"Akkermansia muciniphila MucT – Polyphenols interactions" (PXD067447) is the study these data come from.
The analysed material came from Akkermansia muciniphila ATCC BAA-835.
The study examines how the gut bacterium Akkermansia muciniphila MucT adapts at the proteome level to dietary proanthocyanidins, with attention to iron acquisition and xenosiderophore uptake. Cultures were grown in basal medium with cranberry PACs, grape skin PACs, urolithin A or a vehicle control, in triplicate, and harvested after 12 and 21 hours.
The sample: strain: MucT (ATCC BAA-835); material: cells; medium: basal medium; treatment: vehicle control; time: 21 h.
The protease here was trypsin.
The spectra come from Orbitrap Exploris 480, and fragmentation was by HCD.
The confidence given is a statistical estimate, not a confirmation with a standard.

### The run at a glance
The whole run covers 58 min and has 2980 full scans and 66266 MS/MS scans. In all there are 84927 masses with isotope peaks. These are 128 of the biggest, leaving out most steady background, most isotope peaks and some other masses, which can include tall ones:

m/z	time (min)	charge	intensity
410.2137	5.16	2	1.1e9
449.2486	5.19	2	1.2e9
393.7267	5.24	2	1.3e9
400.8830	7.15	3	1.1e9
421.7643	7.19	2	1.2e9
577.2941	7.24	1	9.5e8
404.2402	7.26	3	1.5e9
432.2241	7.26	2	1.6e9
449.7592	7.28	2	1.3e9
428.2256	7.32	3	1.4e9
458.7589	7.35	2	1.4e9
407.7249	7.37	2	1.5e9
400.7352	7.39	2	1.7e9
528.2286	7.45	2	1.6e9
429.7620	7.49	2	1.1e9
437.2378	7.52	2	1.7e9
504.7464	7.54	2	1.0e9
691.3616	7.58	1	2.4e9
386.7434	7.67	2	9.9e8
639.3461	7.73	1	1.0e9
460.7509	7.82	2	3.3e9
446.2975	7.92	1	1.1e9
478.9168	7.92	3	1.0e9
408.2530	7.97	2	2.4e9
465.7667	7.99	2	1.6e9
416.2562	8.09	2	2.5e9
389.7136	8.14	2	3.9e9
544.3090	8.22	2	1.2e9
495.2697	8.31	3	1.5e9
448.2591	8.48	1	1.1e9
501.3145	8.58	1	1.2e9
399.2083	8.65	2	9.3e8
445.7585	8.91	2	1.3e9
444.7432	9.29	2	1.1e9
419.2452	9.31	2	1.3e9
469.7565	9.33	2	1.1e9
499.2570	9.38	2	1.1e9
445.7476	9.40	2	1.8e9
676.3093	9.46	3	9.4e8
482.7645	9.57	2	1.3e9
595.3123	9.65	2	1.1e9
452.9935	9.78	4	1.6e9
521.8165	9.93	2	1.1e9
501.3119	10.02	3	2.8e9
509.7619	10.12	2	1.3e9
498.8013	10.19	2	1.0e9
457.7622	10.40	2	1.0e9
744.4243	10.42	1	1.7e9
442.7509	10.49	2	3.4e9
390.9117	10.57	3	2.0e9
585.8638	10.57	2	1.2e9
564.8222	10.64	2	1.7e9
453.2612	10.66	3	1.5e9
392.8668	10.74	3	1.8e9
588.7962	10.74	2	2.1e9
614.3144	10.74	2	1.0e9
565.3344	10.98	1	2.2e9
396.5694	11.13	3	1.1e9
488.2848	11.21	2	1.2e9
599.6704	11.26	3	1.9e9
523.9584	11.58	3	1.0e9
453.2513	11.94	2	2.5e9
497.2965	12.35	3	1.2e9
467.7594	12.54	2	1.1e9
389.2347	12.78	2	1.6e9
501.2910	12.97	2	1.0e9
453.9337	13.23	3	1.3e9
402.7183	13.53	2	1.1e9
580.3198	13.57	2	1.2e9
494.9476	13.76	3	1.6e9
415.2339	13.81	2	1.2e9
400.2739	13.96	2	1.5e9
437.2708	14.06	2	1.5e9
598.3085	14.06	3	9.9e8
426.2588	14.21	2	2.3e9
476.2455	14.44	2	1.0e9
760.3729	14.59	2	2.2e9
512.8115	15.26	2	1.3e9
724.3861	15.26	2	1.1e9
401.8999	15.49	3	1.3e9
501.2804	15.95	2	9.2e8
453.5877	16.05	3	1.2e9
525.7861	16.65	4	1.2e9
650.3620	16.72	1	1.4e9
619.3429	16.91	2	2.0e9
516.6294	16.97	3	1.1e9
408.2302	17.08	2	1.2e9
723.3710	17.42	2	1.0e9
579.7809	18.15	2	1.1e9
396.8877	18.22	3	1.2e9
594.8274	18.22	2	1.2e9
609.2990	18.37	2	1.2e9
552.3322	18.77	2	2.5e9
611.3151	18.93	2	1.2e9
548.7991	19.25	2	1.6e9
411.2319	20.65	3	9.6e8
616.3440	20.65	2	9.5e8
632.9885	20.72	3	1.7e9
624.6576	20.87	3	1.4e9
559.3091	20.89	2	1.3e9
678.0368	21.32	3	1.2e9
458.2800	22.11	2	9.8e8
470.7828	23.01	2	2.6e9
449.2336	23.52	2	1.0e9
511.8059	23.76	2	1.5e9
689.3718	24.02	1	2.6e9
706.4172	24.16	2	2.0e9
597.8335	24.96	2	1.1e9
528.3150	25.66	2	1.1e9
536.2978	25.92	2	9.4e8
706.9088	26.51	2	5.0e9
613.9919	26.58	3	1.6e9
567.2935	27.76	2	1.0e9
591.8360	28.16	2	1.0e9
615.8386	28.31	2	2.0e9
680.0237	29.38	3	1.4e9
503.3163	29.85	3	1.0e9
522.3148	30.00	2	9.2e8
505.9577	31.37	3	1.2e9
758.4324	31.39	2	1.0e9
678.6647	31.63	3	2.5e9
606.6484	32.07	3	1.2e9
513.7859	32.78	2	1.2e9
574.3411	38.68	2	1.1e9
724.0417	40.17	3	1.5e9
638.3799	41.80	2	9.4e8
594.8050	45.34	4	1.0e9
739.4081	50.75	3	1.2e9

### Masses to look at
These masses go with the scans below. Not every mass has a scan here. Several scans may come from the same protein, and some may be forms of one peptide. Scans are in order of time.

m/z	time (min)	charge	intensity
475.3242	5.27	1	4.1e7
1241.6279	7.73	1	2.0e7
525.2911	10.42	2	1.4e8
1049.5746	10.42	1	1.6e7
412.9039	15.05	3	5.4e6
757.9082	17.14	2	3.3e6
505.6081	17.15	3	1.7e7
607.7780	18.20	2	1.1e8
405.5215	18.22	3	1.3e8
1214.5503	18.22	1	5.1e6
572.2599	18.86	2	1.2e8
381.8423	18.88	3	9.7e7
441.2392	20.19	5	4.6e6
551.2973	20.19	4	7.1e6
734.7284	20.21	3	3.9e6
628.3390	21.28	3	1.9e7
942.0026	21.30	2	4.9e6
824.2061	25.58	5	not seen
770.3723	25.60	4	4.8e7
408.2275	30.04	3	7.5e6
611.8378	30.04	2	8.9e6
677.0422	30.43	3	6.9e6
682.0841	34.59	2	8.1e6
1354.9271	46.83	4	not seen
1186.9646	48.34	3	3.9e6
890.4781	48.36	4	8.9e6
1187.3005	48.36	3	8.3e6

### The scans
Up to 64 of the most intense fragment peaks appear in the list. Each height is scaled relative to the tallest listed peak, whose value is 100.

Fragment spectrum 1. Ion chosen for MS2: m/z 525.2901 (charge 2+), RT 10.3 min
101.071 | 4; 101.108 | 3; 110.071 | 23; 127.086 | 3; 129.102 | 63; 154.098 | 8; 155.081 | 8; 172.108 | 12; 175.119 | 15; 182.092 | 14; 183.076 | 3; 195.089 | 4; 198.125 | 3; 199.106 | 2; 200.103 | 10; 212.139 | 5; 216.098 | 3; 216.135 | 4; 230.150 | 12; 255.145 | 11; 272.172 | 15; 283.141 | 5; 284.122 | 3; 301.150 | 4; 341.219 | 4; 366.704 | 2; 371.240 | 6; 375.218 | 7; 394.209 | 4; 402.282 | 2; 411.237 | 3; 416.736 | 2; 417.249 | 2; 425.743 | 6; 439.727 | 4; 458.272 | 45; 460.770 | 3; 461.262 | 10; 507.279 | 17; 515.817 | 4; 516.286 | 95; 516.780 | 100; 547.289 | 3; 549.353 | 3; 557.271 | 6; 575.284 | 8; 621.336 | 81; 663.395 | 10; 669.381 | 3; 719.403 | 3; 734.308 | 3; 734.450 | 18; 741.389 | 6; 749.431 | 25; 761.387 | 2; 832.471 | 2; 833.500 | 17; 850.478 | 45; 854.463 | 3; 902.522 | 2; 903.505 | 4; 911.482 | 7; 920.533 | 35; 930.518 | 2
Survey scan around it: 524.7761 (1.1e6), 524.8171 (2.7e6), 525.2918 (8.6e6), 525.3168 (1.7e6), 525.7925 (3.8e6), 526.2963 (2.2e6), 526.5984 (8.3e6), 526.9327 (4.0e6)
Peak assignments: 516.78: parent-NH3^2; 516.29: parent-H2O^2; 621.34: y5; 458.27: y4; 850.48: y7; 749.43: y6; 175.12: y1; 272.17: y2; 182.09: b2-H2O; 230.15: internal TK; 172.11: a2; 255.15: y2-NH3; 461.26: y8^2; 200.10: b2; 575.28: b5-NH3; 375.22: y6^2; 425.74: y7^2; 371.24: y3; 283.14: b3-H2O; 212.14: internal TK-H2O; 301.15: b3; 903.51: y8-H2O; 101.07: a1; 183.08: b2-NH3; 101.11: immonium K; 284.12: b3-NH3; 411.24: b4-H2O; 416.74: y7-H2O^2; 761.39: b7-NH3; 832.47: y7-H2O; 366.70: y6-NH3^2
Match: QATKYSVPR, probability 99%

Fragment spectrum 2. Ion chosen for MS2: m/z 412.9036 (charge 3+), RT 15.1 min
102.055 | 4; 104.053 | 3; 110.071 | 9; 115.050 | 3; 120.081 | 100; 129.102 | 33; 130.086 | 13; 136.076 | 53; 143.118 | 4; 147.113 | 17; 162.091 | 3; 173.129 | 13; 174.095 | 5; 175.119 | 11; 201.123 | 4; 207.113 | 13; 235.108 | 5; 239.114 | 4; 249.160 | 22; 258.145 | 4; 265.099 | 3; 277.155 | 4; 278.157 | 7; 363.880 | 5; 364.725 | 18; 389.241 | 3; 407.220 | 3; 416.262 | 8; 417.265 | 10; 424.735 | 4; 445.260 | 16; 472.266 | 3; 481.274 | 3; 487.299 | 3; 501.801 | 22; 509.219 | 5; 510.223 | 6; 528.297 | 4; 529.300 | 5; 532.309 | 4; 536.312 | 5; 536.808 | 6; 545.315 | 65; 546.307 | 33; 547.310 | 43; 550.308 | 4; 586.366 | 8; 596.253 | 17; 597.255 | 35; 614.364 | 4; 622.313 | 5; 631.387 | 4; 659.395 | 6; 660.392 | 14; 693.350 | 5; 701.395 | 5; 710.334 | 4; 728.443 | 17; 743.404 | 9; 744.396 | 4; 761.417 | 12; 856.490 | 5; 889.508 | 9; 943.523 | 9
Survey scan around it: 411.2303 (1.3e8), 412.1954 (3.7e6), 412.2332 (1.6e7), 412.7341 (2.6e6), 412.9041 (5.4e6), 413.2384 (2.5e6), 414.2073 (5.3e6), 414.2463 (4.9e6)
Peak assignments: 120.08: immonium F; 545.32: y9^2; 129.10: y1-H2O; 501.80: y8^2; 147.11: y1; 445.26: y7^2; 207.11: a2; 173.13: internal SL-CO; 130.09: y1-NH3; 761.42: y6; 889.51: y7; 743.40: y6-H2O; 536.81: y9-NH3^2; 363.88: y9^3; 235.11: b2; 536.31: y9-H2O^2; 424.74: b7^2; 102.06: immonium E; 201.12: internal SL; 744.40: y6-NH3; 258.15: y2-H2O; 481.27: b8^2; 389.24: y3
Match: FSLKTRDIEK, probability 99%

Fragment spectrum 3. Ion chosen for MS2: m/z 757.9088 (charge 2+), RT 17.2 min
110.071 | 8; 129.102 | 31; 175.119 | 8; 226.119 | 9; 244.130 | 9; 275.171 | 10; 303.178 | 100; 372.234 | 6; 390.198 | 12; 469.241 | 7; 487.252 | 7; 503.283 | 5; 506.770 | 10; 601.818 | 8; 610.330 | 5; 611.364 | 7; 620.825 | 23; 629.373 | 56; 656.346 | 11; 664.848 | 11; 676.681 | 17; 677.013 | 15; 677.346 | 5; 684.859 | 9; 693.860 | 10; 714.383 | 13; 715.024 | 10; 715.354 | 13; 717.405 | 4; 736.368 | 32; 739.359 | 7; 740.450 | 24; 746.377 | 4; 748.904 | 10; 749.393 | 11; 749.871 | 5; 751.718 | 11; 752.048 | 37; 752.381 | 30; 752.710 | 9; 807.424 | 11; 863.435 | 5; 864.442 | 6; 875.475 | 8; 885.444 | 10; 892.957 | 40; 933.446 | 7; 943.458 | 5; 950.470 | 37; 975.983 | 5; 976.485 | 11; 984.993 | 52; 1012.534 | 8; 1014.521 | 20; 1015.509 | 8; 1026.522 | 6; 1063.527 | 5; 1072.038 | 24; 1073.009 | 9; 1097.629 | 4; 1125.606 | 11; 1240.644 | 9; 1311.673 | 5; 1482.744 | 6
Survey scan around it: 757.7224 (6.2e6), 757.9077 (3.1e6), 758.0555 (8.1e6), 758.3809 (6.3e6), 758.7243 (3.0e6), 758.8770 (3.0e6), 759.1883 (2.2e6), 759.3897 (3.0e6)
Peak assignments: 129.10: y1-H2O; 620.83: b11^2; 390.20: y4; 656.35: b12^2; 749.39: parent-NH3^2; 506.77: b9^2; 748.90: parent-H2O^2; 275.17: y3; 1240.64: b11; 684.86: b13^2; 110.07: immonium H; 1012.53: b9; 875.48: b8; 1311.67: b12; 503.28: y5; 717.41: b6
Match: YRNIGISAHIDAGK, probability 99%

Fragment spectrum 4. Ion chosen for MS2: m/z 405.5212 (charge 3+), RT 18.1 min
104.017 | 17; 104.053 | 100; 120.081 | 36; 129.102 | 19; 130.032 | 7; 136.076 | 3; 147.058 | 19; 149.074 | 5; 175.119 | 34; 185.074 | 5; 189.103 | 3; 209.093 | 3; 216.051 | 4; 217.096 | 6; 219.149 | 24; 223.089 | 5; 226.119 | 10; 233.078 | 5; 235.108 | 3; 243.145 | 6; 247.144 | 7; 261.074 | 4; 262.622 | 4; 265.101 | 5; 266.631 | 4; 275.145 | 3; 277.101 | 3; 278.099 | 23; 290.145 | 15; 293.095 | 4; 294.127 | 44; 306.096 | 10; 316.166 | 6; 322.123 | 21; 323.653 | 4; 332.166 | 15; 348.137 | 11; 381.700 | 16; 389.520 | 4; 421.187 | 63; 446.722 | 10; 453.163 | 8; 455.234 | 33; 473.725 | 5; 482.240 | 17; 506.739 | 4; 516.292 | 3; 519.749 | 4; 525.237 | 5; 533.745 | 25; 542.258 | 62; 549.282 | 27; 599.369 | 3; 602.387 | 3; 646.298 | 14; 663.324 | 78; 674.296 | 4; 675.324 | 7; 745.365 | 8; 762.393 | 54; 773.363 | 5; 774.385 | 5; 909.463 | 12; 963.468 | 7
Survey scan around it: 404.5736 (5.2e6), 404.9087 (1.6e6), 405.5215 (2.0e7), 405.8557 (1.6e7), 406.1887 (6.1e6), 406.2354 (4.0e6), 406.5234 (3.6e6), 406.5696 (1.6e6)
Peak assignments: 104.05: immonium M; 663.32: y5; 421.19: y3; 542.26: y8^2; 762.39: y6; 294.13: internal C[Propionamide]F-CO; 120.08: immonium F; 175.12: y1; 455.23: y7^2; 549.28: y4; 533.75: y8-NH3^2; 219.15: internal FV-CO; 278.10: a2; 322.12: internal C[Propionamide]F; 381.70: y6^2; 332.17: y5^2; 290.15: y2; 646.30: y5-NH3; 909.46: y7; 446.72: y7-NH3^2; 306.10: b2; 745.37: y6-NH3; 453.16: b3; 247.14: internal FV; 243.15: internal NK; 323.65: y5-NH3^2; 266.63: y4-NH3^2; 275.15: y4^2
Match: MC[Propionamide]FVNKMDR, probability 75% or something else, probability 25%

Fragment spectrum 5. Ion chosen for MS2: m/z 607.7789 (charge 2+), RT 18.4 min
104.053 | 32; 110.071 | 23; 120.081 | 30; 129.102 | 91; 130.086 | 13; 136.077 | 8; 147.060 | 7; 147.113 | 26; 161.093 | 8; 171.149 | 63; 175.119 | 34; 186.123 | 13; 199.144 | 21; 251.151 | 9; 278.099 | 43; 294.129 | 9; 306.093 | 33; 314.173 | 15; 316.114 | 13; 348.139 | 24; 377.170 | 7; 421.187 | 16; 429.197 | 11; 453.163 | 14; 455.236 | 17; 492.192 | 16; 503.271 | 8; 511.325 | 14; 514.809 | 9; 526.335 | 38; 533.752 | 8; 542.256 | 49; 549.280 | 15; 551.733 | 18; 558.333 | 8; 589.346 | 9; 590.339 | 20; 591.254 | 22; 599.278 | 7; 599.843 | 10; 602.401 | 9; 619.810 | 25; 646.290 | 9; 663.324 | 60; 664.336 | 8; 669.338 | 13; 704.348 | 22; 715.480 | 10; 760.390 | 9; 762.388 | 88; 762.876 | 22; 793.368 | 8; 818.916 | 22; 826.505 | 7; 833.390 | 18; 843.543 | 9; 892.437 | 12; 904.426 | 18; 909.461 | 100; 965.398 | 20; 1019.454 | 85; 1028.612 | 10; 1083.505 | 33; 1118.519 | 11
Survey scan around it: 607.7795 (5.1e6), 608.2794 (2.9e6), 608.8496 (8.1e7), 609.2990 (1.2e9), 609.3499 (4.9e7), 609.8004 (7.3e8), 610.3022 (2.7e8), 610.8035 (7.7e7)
Peak assignments: 909.46: y7; 762.39: y6; 663.32: y5; 542.26: y8^2; 278.10: a2; 175.12: y1; 306.09: b2; 1083.51: y8; 104.05: immonium M; 120.08: immonium F; 455.24: y7^2; 421.19: y3; 549.28: y4; 453.16: b3; 892.44: y7-NH3; 646.29: y5-NH3
Match: MC[Propionamide]FVNKMDR, probability 90%

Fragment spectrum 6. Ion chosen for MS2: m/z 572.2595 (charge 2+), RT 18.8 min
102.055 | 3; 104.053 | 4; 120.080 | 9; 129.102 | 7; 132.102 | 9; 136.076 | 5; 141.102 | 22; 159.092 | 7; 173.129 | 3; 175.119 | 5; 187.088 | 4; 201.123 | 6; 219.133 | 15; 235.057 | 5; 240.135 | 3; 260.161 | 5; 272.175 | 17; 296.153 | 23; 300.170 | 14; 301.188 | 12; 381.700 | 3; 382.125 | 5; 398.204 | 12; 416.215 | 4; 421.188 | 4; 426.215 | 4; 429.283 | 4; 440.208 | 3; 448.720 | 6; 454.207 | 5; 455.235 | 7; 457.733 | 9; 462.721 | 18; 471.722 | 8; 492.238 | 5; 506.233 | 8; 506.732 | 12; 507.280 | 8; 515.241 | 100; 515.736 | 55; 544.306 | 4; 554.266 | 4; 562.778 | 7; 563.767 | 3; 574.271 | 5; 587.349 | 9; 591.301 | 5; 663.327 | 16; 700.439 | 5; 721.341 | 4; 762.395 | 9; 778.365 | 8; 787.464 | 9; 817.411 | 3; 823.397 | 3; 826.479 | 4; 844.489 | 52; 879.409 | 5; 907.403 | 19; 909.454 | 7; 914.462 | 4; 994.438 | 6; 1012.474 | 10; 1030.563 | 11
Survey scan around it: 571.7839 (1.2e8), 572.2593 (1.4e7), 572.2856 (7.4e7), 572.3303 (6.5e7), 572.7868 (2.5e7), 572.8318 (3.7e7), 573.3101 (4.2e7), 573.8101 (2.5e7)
Compared with scan 5, the neutral mass is about 71.04 Da lighter. The peaks in common include scan 5's y1, y3, y5, y6, y7 and y7^2. Moved by the same mass: that scan's b2 to 235.06, b3 to 382.13, y8 to 1012.47.
Peak assignments: 663.33: y5; 1012.47: y8; 762.40: y6; 120.08: immonium F; 909.45: y7; 455.24: y7^2; 175.12: y1; 235.06: b2; 382.13: b3; 104.05: immonium M; 421.19: y3; 381.70: y6^2
Match: MCFVNKMDR, probability 90%
Probable second peptide in the scan: IWGSLSAKPGK/2 at m/z 572.33, with 300.17: b2; 301.19: y3; 429.28: y4; 587.35: y6; 700.44: y7; 787.46: y8; 844.49: y9; 1030.56: y10

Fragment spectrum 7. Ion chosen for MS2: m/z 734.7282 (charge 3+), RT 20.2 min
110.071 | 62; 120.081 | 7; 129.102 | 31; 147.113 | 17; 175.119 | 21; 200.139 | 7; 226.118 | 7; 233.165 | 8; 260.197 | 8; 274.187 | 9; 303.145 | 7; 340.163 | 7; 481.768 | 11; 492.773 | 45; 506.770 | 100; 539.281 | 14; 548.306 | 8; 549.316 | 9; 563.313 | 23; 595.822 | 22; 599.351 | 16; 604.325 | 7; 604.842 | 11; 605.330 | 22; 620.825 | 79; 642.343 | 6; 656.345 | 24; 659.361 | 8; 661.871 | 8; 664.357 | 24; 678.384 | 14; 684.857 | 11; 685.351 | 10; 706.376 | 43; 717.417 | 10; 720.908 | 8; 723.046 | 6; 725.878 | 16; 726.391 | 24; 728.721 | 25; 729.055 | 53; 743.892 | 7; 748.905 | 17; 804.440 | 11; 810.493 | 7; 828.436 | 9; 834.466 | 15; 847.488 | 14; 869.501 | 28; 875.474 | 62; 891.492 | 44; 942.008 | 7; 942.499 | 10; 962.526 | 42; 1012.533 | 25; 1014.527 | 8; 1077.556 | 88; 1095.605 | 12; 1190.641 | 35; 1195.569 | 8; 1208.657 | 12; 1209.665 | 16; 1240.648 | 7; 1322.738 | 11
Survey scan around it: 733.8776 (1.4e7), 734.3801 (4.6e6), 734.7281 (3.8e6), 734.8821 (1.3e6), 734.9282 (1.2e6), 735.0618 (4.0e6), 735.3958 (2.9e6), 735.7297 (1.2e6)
Relative to scan 3, this peptide measures about 687.36 Da heavier. The peaks in common include that scan's b8, b9, b9^2, b11, b11^2, b12^2 and b13^2. Moved by the same mass: scan 3's y3 to 962.53 (y9 here), y4 to 1077.56 (y10 here), y5 to 1190.64 (y11 here).
Peak assignments: 506.77: b9^2; 1077.56: y10; 620.83: b11^2; 875.47: b8; 110.07: immonium H; 729.06: parent-NH3^3; 891.49: y8; 706.38: y6; 962.53: y9; 1190.64: y11; 728.72: parent-H2O^3; 1012.53: b9; 656.35: b12^2; 664.36: y12^2; 563.31: b10^2; 595.82: y11^2; 605.33: y5; 175.12: y1; 748.91: b14^2; 834.47: y7; 539.28: y10^2; 481.77: y9^2; 684.86: b13^2; 804.44: b7; 828.44: y16^2; 1014.53: b19^2; 1240.65: b11; 942.01: y18^2; 303.15: b2-NH3; 604.33: b5
Match: YRNIGISAHIDAGKTTLSER, probability 99%

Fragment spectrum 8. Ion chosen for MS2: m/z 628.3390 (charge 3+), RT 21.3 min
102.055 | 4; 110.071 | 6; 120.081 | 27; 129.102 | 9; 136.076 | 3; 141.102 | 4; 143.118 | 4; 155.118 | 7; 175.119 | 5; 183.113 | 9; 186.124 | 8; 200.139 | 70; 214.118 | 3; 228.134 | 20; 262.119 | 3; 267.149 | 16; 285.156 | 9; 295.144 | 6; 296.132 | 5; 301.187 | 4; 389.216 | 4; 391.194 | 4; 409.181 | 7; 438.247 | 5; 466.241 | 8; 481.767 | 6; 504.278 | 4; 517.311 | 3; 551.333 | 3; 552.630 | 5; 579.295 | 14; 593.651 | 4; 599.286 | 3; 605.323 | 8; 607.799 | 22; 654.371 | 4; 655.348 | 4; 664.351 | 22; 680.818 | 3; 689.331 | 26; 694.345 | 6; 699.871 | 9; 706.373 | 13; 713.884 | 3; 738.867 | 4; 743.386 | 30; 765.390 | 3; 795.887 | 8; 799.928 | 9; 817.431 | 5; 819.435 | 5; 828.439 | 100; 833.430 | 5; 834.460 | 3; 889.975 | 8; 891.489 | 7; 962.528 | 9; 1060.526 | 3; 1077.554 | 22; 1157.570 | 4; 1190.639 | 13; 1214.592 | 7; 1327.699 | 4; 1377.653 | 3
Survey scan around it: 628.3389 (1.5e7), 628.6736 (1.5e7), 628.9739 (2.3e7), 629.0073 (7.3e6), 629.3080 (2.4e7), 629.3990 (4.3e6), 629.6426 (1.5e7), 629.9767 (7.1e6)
Relative to scan 7, this peptide measures about 319.17 Da lighter. The peaks in common include that scan's y6, y8, y9, y9^2, y10, y11, y12^2 and y16^2. Moved by the same mass: that scan's b5 to 285.16 (b3 here).
Peak assignments: 828.44: y16^2; 200.14: a2; 743.39: y14^2; 664.35: y12^2; 1077.55: y10; 228.13: b2; 1190.64: y11; 706.37: y6; 799.93: y15^2; 285.16: b3; 699.87: y13^2; 962.53: y9; 186.12: internal GK; 605.32: y5; 891.49: y8; 110.07: immonium H; 481.77: y9^2; 819.44: y16-H2O^2; 175.12: y1; 552.63: y16^3; 1327.70: y12; 391.19: y3; 102.06: immonium E; 655.35: y12-H2O^2; 504.28: y4; 1060.53: y10-NH3
Match: NIGISAHIDAGKTTLSER, probability 99%

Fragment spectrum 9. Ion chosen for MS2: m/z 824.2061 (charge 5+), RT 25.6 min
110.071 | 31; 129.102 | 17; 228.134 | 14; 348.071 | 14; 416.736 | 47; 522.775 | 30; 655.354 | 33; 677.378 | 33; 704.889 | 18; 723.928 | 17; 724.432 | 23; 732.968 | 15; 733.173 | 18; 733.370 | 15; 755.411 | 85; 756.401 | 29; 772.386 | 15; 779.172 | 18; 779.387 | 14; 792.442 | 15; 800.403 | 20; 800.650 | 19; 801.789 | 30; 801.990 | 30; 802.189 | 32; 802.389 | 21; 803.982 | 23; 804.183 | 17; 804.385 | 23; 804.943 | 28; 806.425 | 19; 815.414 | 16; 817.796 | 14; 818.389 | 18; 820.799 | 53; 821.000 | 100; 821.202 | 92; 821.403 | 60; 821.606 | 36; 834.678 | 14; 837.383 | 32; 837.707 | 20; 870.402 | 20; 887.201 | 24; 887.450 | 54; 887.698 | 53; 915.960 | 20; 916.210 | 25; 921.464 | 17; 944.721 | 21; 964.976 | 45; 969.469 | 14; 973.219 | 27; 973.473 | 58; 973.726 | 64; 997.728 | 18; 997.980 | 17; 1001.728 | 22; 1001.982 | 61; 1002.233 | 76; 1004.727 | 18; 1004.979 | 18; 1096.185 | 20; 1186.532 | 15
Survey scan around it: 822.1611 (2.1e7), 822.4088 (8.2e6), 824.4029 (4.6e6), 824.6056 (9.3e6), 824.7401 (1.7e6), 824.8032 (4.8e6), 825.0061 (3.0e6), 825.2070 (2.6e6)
Peak assignments: 821.00: parent-NH3^5+i; 821.20: parent-NH3^5+2i; 755.41: y13^2; 821.40: parent-NH3^5+3i; 820.80: parent-NH3^5; 416.74: y7^2; 655.35: y11^2; 110.07: immonium H; 522.78: y9^2; 804.94: y14^2; 704.89: y12^2; 1186.53: b19^2; 228.13: b2
Match: INDDNPNHHLWNNRGVWWCHVTVHKPDSTAERLR, probability 60% or something else, probability 40%

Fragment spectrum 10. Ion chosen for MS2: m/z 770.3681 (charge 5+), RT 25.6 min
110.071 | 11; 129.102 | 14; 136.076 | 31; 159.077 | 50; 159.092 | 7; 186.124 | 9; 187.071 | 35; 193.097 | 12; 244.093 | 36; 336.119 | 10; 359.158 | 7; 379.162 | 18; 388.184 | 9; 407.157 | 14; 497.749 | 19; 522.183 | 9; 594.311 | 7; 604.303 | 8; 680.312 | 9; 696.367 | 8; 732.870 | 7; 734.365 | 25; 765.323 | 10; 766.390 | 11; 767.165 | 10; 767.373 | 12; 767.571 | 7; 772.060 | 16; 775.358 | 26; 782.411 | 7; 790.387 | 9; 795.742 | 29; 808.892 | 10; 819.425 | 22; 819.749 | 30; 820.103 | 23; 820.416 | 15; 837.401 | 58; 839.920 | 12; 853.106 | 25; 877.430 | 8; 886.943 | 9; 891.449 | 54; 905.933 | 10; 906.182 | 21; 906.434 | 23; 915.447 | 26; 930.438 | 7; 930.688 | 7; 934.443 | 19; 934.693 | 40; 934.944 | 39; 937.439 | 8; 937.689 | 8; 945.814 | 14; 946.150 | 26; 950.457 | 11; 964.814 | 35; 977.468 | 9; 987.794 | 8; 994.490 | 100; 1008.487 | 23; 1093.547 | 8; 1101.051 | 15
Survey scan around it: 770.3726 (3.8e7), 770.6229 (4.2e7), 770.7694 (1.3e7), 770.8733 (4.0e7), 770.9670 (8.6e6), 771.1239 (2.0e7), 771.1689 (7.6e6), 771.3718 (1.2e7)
Peak assignments: 775.36: y7; 110.07: immonium H; 765.32: b7-H2O; 790.39: y14^2; 388.18: y7^2; 159.09: immonium W
Match: INDDNPNHHLWNNRGVWWCHVTVHKPDSTAER, probability 60% or something else, probability 40%
Probable second peptide in the scan: DAGYDTAAIGKWGVGGGGQSHVPMTAGPHQR/4 at m/z 770.37, with 187.07: b2; 244.09: b3; 407.16: b4; 522.18: b5; 594.31: y5; 766.39: y7; 994.49: y9

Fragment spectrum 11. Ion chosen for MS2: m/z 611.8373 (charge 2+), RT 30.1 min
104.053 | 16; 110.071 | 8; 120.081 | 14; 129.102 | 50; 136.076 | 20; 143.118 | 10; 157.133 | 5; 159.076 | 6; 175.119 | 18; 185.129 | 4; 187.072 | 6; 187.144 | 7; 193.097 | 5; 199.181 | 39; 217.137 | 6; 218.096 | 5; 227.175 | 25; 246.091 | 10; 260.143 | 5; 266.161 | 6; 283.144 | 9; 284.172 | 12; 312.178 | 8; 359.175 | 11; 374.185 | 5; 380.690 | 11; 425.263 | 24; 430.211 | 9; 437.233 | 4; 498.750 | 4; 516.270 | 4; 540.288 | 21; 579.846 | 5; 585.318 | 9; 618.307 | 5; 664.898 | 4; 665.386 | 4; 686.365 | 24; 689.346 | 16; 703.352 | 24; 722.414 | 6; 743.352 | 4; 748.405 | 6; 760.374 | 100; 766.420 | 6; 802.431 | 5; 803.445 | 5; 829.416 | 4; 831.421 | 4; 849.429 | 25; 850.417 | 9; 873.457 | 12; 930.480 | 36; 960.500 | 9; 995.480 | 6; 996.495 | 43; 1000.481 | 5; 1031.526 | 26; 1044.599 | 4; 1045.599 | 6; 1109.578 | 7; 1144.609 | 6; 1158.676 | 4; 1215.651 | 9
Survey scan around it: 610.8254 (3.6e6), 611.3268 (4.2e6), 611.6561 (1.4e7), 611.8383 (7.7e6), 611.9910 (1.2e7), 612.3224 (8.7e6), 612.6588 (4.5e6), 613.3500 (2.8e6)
Peak assignments: 129.10: y1-H2O; 996.50: y8; 199.18: a2; 227.18: b2; 849.43: y7; 686.37: y6; 136.08: immonium Y; 104.05: immonium M; 120.08: immonium F; 284.17: y2; 585.32: y5; 110.07: immonium H; 1109.58: y9; 266.16: y2-H2O; 498.75: y8^2; 831.42: y7-H2O
Match: ILFYTGMIHK, probability 99%
Probable second peptide in the scan: MKNMIALTGIGYDIHR/3 at m/z 611.66, with 175.12: y1; 260.14: b2; 312.18: y2; 374.19: b3; 425.26: y3; 540.29: y4; 618.31: b5; 689.35: b6; 703.35: y5; 760.37: y6; 802.43: b7; 873.46: y7; 930.48: y8; 960.50: b9; 1031.53: y9; 1144.61: y10; 1215.65: y11

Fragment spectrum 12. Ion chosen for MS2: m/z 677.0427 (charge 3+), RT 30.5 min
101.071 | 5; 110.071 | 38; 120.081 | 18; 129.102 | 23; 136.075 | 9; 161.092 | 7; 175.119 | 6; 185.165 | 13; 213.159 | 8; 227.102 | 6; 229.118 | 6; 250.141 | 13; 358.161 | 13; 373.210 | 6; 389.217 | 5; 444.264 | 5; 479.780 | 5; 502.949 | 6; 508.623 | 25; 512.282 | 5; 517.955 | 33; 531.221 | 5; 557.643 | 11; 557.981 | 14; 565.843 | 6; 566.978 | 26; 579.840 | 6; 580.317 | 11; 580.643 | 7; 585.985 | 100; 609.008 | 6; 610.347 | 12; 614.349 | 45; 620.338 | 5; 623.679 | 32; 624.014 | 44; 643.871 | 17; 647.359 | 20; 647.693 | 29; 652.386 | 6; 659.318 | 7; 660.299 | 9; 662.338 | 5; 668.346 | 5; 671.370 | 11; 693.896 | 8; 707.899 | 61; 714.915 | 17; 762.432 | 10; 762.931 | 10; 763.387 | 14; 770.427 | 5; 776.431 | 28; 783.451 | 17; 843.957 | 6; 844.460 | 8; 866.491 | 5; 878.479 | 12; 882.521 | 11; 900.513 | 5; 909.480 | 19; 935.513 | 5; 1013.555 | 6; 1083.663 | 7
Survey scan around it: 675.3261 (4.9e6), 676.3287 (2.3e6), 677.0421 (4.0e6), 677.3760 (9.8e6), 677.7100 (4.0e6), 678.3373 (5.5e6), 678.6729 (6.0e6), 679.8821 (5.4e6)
Peak assignments: 707.90: b12^2; 110.07: immonium H; 776.43: b13^2; 120.08: immonium F; 643.87: b11^2; 250.14: b4^2; 878.48: b15^2; 610.35: b5-NH3; 671.37: parent-NH3^3; 161.09: y2; 579.84: b10^2; 479.78: b8^2; 101.07: immonium Q; 389.22: internal FGIA; 444.26: b7^2
Match: ARRDKIFASIQQHFGIAA, probability 99%

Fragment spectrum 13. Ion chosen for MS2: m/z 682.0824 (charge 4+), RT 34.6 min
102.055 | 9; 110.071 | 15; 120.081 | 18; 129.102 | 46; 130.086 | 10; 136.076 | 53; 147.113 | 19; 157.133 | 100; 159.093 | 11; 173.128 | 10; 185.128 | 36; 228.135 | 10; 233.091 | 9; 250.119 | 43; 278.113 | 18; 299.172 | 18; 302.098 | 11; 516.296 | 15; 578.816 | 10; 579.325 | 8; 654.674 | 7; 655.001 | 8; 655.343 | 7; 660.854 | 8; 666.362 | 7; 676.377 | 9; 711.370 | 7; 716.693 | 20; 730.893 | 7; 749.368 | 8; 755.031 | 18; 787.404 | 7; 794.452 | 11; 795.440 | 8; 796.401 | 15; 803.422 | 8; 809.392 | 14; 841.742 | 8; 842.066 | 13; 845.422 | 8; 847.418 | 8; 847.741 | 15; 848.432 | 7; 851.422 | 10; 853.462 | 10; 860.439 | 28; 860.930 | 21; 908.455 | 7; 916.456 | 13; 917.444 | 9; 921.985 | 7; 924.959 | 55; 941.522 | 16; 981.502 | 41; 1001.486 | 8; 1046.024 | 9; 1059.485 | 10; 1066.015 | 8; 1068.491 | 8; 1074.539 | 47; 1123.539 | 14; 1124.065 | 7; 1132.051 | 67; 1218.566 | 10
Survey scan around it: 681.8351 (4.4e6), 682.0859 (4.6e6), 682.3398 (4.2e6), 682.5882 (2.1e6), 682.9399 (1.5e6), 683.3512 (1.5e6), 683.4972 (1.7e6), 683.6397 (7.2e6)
Peak assignments: none
Match: no reliable match

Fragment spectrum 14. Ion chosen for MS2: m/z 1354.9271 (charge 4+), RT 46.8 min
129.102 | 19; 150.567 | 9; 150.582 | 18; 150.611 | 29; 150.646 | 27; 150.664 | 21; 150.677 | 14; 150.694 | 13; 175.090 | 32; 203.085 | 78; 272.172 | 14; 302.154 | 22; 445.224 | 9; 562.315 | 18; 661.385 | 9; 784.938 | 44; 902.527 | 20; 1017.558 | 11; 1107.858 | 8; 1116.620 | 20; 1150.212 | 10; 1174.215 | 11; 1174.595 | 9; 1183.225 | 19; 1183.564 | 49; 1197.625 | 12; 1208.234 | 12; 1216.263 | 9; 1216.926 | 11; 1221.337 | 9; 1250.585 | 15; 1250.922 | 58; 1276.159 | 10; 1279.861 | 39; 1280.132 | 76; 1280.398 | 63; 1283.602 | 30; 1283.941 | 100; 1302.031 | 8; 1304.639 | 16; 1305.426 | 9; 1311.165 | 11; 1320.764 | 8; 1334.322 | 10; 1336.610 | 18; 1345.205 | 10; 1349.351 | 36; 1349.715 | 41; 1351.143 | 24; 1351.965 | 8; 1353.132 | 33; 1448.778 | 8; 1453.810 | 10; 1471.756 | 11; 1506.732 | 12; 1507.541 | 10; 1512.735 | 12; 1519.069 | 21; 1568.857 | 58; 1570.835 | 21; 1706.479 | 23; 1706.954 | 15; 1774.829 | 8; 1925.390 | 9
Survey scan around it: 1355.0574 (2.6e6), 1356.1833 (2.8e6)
Peak assignments: none
Match: not identified

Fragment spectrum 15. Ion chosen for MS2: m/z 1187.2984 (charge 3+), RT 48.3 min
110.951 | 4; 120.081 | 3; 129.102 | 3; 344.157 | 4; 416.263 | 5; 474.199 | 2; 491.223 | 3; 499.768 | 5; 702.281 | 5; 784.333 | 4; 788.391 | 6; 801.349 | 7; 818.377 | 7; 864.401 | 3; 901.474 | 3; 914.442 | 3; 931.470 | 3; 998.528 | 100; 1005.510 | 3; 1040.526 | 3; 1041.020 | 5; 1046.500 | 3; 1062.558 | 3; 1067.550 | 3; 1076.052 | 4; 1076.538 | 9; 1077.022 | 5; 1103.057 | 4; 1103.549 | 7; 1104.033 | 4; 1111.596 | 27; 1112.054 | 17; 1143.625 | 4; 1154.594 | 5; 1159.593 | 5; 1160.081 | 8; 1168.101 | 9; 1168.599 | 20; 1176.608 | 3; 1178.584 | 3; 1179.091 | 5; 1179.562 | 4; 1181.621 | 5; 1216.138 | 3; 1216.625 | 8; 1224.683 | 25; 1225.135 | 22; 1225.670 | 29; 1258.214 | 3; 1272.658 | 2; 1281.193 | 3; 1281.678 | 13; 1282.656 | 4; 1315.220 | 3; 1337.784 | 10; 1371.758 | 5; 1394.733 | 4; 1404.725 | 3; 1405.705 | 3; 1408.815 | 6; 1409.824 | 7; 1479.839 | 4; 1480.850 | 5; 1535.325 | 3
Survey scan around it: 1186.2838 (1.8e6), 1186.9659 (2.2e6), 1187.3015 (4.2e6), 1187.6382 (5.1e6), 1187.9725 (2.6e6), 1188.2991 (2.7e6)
Peak assignments: 998.53: y9; 1111.60: y10; 1224.68: y11; 1225.14: b24^2; 1168.60: b23^2; 1112.05: b22^2; 1281.68: b25^2; 1337.78: y12; 1076.54: b21^2; 1160.08: b23-NH3^2; 1216.63: b24-NH3^2; 1409.82: y13+i; 1103.55: b22-NH3^2; 801.35: b8-NH3; 818.38: b8; 788.39: y7; 1408.82: y13; 1041.02: b20^2; 416.26: y3; 1181.62: parent-NH3^3; 1371.76: y26^2; 702.28: b7-NH3; 1159.59: b23-H2O^2; 499.77: y9^2; 1480.85: y14+i; 1103.06: b22-H2O^2; 344.16: b4; 1479.84: y14; 1143.63: y22^2; 1315.22: y25^2; 931.47: b9; 491.22: b5; 1046.50: b10; 1535.33: y29^2; 901.47: y8; 1216.14: b24-H2O^2; 914.44: b9-NH3; 120.08: immonium F; 1272.66: b25-H2O^2; 474.20: b5-NH3
Match: TGANFNNVLDDIHN[Deamidated]KLGANAAAILIPIGAEDQLR, probability 55% or TGANFNNVLDDIHNKLGAN[Deamidated]AAAILIPIGAEDQLR, probability 25% or something else, probability 20%
The fragments leave the site open.

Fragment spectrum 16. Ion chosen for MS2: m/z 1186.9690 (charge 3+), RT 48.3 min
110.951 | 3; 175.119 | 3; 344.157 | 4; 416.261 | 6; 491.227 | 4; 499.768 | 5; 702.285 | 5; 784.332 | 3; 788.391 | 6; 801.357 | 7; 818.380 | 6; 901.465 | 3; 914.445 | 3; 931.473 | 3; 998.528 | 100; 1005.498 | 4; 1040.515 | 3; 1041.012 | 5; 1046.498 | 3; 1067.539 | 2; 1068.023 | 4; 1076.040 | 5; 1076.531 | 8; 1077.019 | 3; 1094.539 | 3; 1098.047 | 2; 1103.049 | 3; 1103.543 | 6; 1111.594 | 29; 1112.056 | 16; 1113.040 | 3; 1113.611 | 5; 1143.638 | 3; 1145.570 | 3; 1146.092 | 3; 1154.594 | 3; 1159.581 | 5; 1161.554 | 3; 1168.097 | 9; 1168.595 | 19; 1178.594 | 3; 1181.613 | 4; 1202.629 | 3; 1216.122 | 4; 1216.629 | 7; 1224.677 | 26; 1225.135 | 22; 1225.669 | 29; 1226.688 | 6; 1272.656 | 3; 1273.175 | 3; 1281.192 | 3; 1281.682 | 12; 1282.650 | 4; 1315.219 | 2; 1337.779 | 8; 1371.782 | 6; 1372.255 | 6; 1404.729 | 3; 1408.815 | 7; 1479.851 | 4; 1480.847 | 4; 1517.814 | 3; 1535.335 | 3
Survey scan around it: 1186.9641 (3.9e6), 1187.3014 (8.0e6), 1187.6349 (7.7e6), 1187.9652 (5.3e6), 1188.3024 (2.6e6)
Peak assignments: 998.53: y9; 1224.68: y11; 1168.60: b23^2+i; 1168.10: b23^2; 1337.78: y12; 1216.63: b24-NH3^2+i; 801.36: b8-NH3; 1408.82: y13; 818.38: b8; 788.39: y7; 416.26: y3; 1103.54: b22-NH3^2+i; 1159.58: b23-NH3^2; 1041.01: b20^2+i; 702.29: b7-NH3; 499.77: y9^2; 1076.04: b21^2; 1216.12: b24-NH3^2; 1480.85: y14+i; 1479.85: y14; 491.23: b5; 344.16: b4; 1281.19: b25^2; 931.47: b9; 1103.05: b22-NH3^2; 901.47: y8; 1046.50: b10; 1272.66: b25-NH3^2; 175.12: y1; 914.45: b9-NH3; 1040.52: b20^2
Match: TGANFNNVLDDIHNKLGANAAAILIPIGAEDQLR, probability 90%

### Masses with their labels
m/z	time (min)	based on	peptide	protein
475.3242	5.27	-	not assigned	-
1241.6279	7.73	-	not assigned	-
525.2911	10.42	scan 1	QATKYSVPR	fusA
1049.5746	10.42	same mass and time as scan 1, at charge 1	QATKYSVPR	fusA
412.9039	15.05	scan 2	FSLKTRDIEK	Uncharacterized protein (B2URC8)
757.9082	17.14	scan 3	YRNIGISAHIDAGK	fusA
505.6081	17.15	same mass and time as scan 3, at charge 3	YRNIGISAHIDAGK	fusA
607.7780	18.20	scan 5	MC[Propionamide]FVNKMDR	fusA
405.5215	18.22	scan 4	MC[Propionamide]FVNKMDR (uncertain)	fusA, if the peptide is right
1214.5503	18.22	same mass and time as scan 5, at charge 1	MC[Propionamide]FVNKMDR	fusA
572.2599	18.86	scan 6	MCFVNKMDR	fusA
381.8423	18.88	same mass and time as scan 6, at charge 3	MCFVNKMDR	fusA
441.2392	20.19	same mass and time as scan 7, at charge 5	YRNIGISAHIDAGKTTLSER	fusA
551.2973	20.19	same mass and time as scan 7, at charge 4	YRNIGISAHIDAGKTTLSER	fusA
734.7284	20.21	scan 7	YRNIGISAHIDAGKTTLSER	fusA
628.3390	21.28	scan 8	NIGISAHIDAGKTTLSER	fusA
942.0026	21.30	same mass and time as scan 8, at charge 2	NIGISAHIDAGKTTLSER	fusA
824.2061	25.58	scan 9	INDDNPNHHLWNNRGVWWCHVTVHKPDSTAERLR (uncertain)	Uncharacterized protein (B2URC8), if the peptide is right
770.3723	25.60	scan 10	INDDNPNHHLWNNRGVWWCHVTVHKPDSTAER (uncertain)	Uncharacterized protein (B2URC8), if the peptide is right
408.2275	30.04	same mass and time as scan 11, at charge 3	ILFYTGMIHK	fusA
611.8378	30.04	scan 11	ILFYTGMIHK	fusA
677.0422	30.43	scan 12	ARRDKIFASIQQHFGIAA	Uncharacterized protein (B2URC8)
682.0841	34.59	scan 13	not assigned	-
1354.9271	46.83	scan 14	not assigned	-
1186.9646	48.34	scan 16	TGANFNNVLDDIHNKLGANAAAILIPIGAEDQLR	fusA
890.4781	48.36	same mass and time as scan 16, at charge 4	TGANFNNVLDDIHNKLGANAAAILIPIGAEDQLR	fusA
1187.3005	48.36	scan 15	TGANFNNVLDDIHN[Deamidated]KLGANAAAILIPIGAEDQLR (uncertain)	fusA, if the peptide is right

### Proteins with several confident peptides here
- Scans 1, 3, 5, 6, 7, 8, 11 and 16: 7 peptides of Elongation factor G (fusA, B2UMU2). These scans cover residues 17-46 and 143-194 of its 715 residues. Scans 4 and 15 may belong here too.
- Scans 2 and 12: 2 peptides of Uncharacterized protein (Amuc_1188, B2URC8). These scans cover residues 45-54 and 57-74 of its 74 residues. Scans 9 and 10 may belong here too.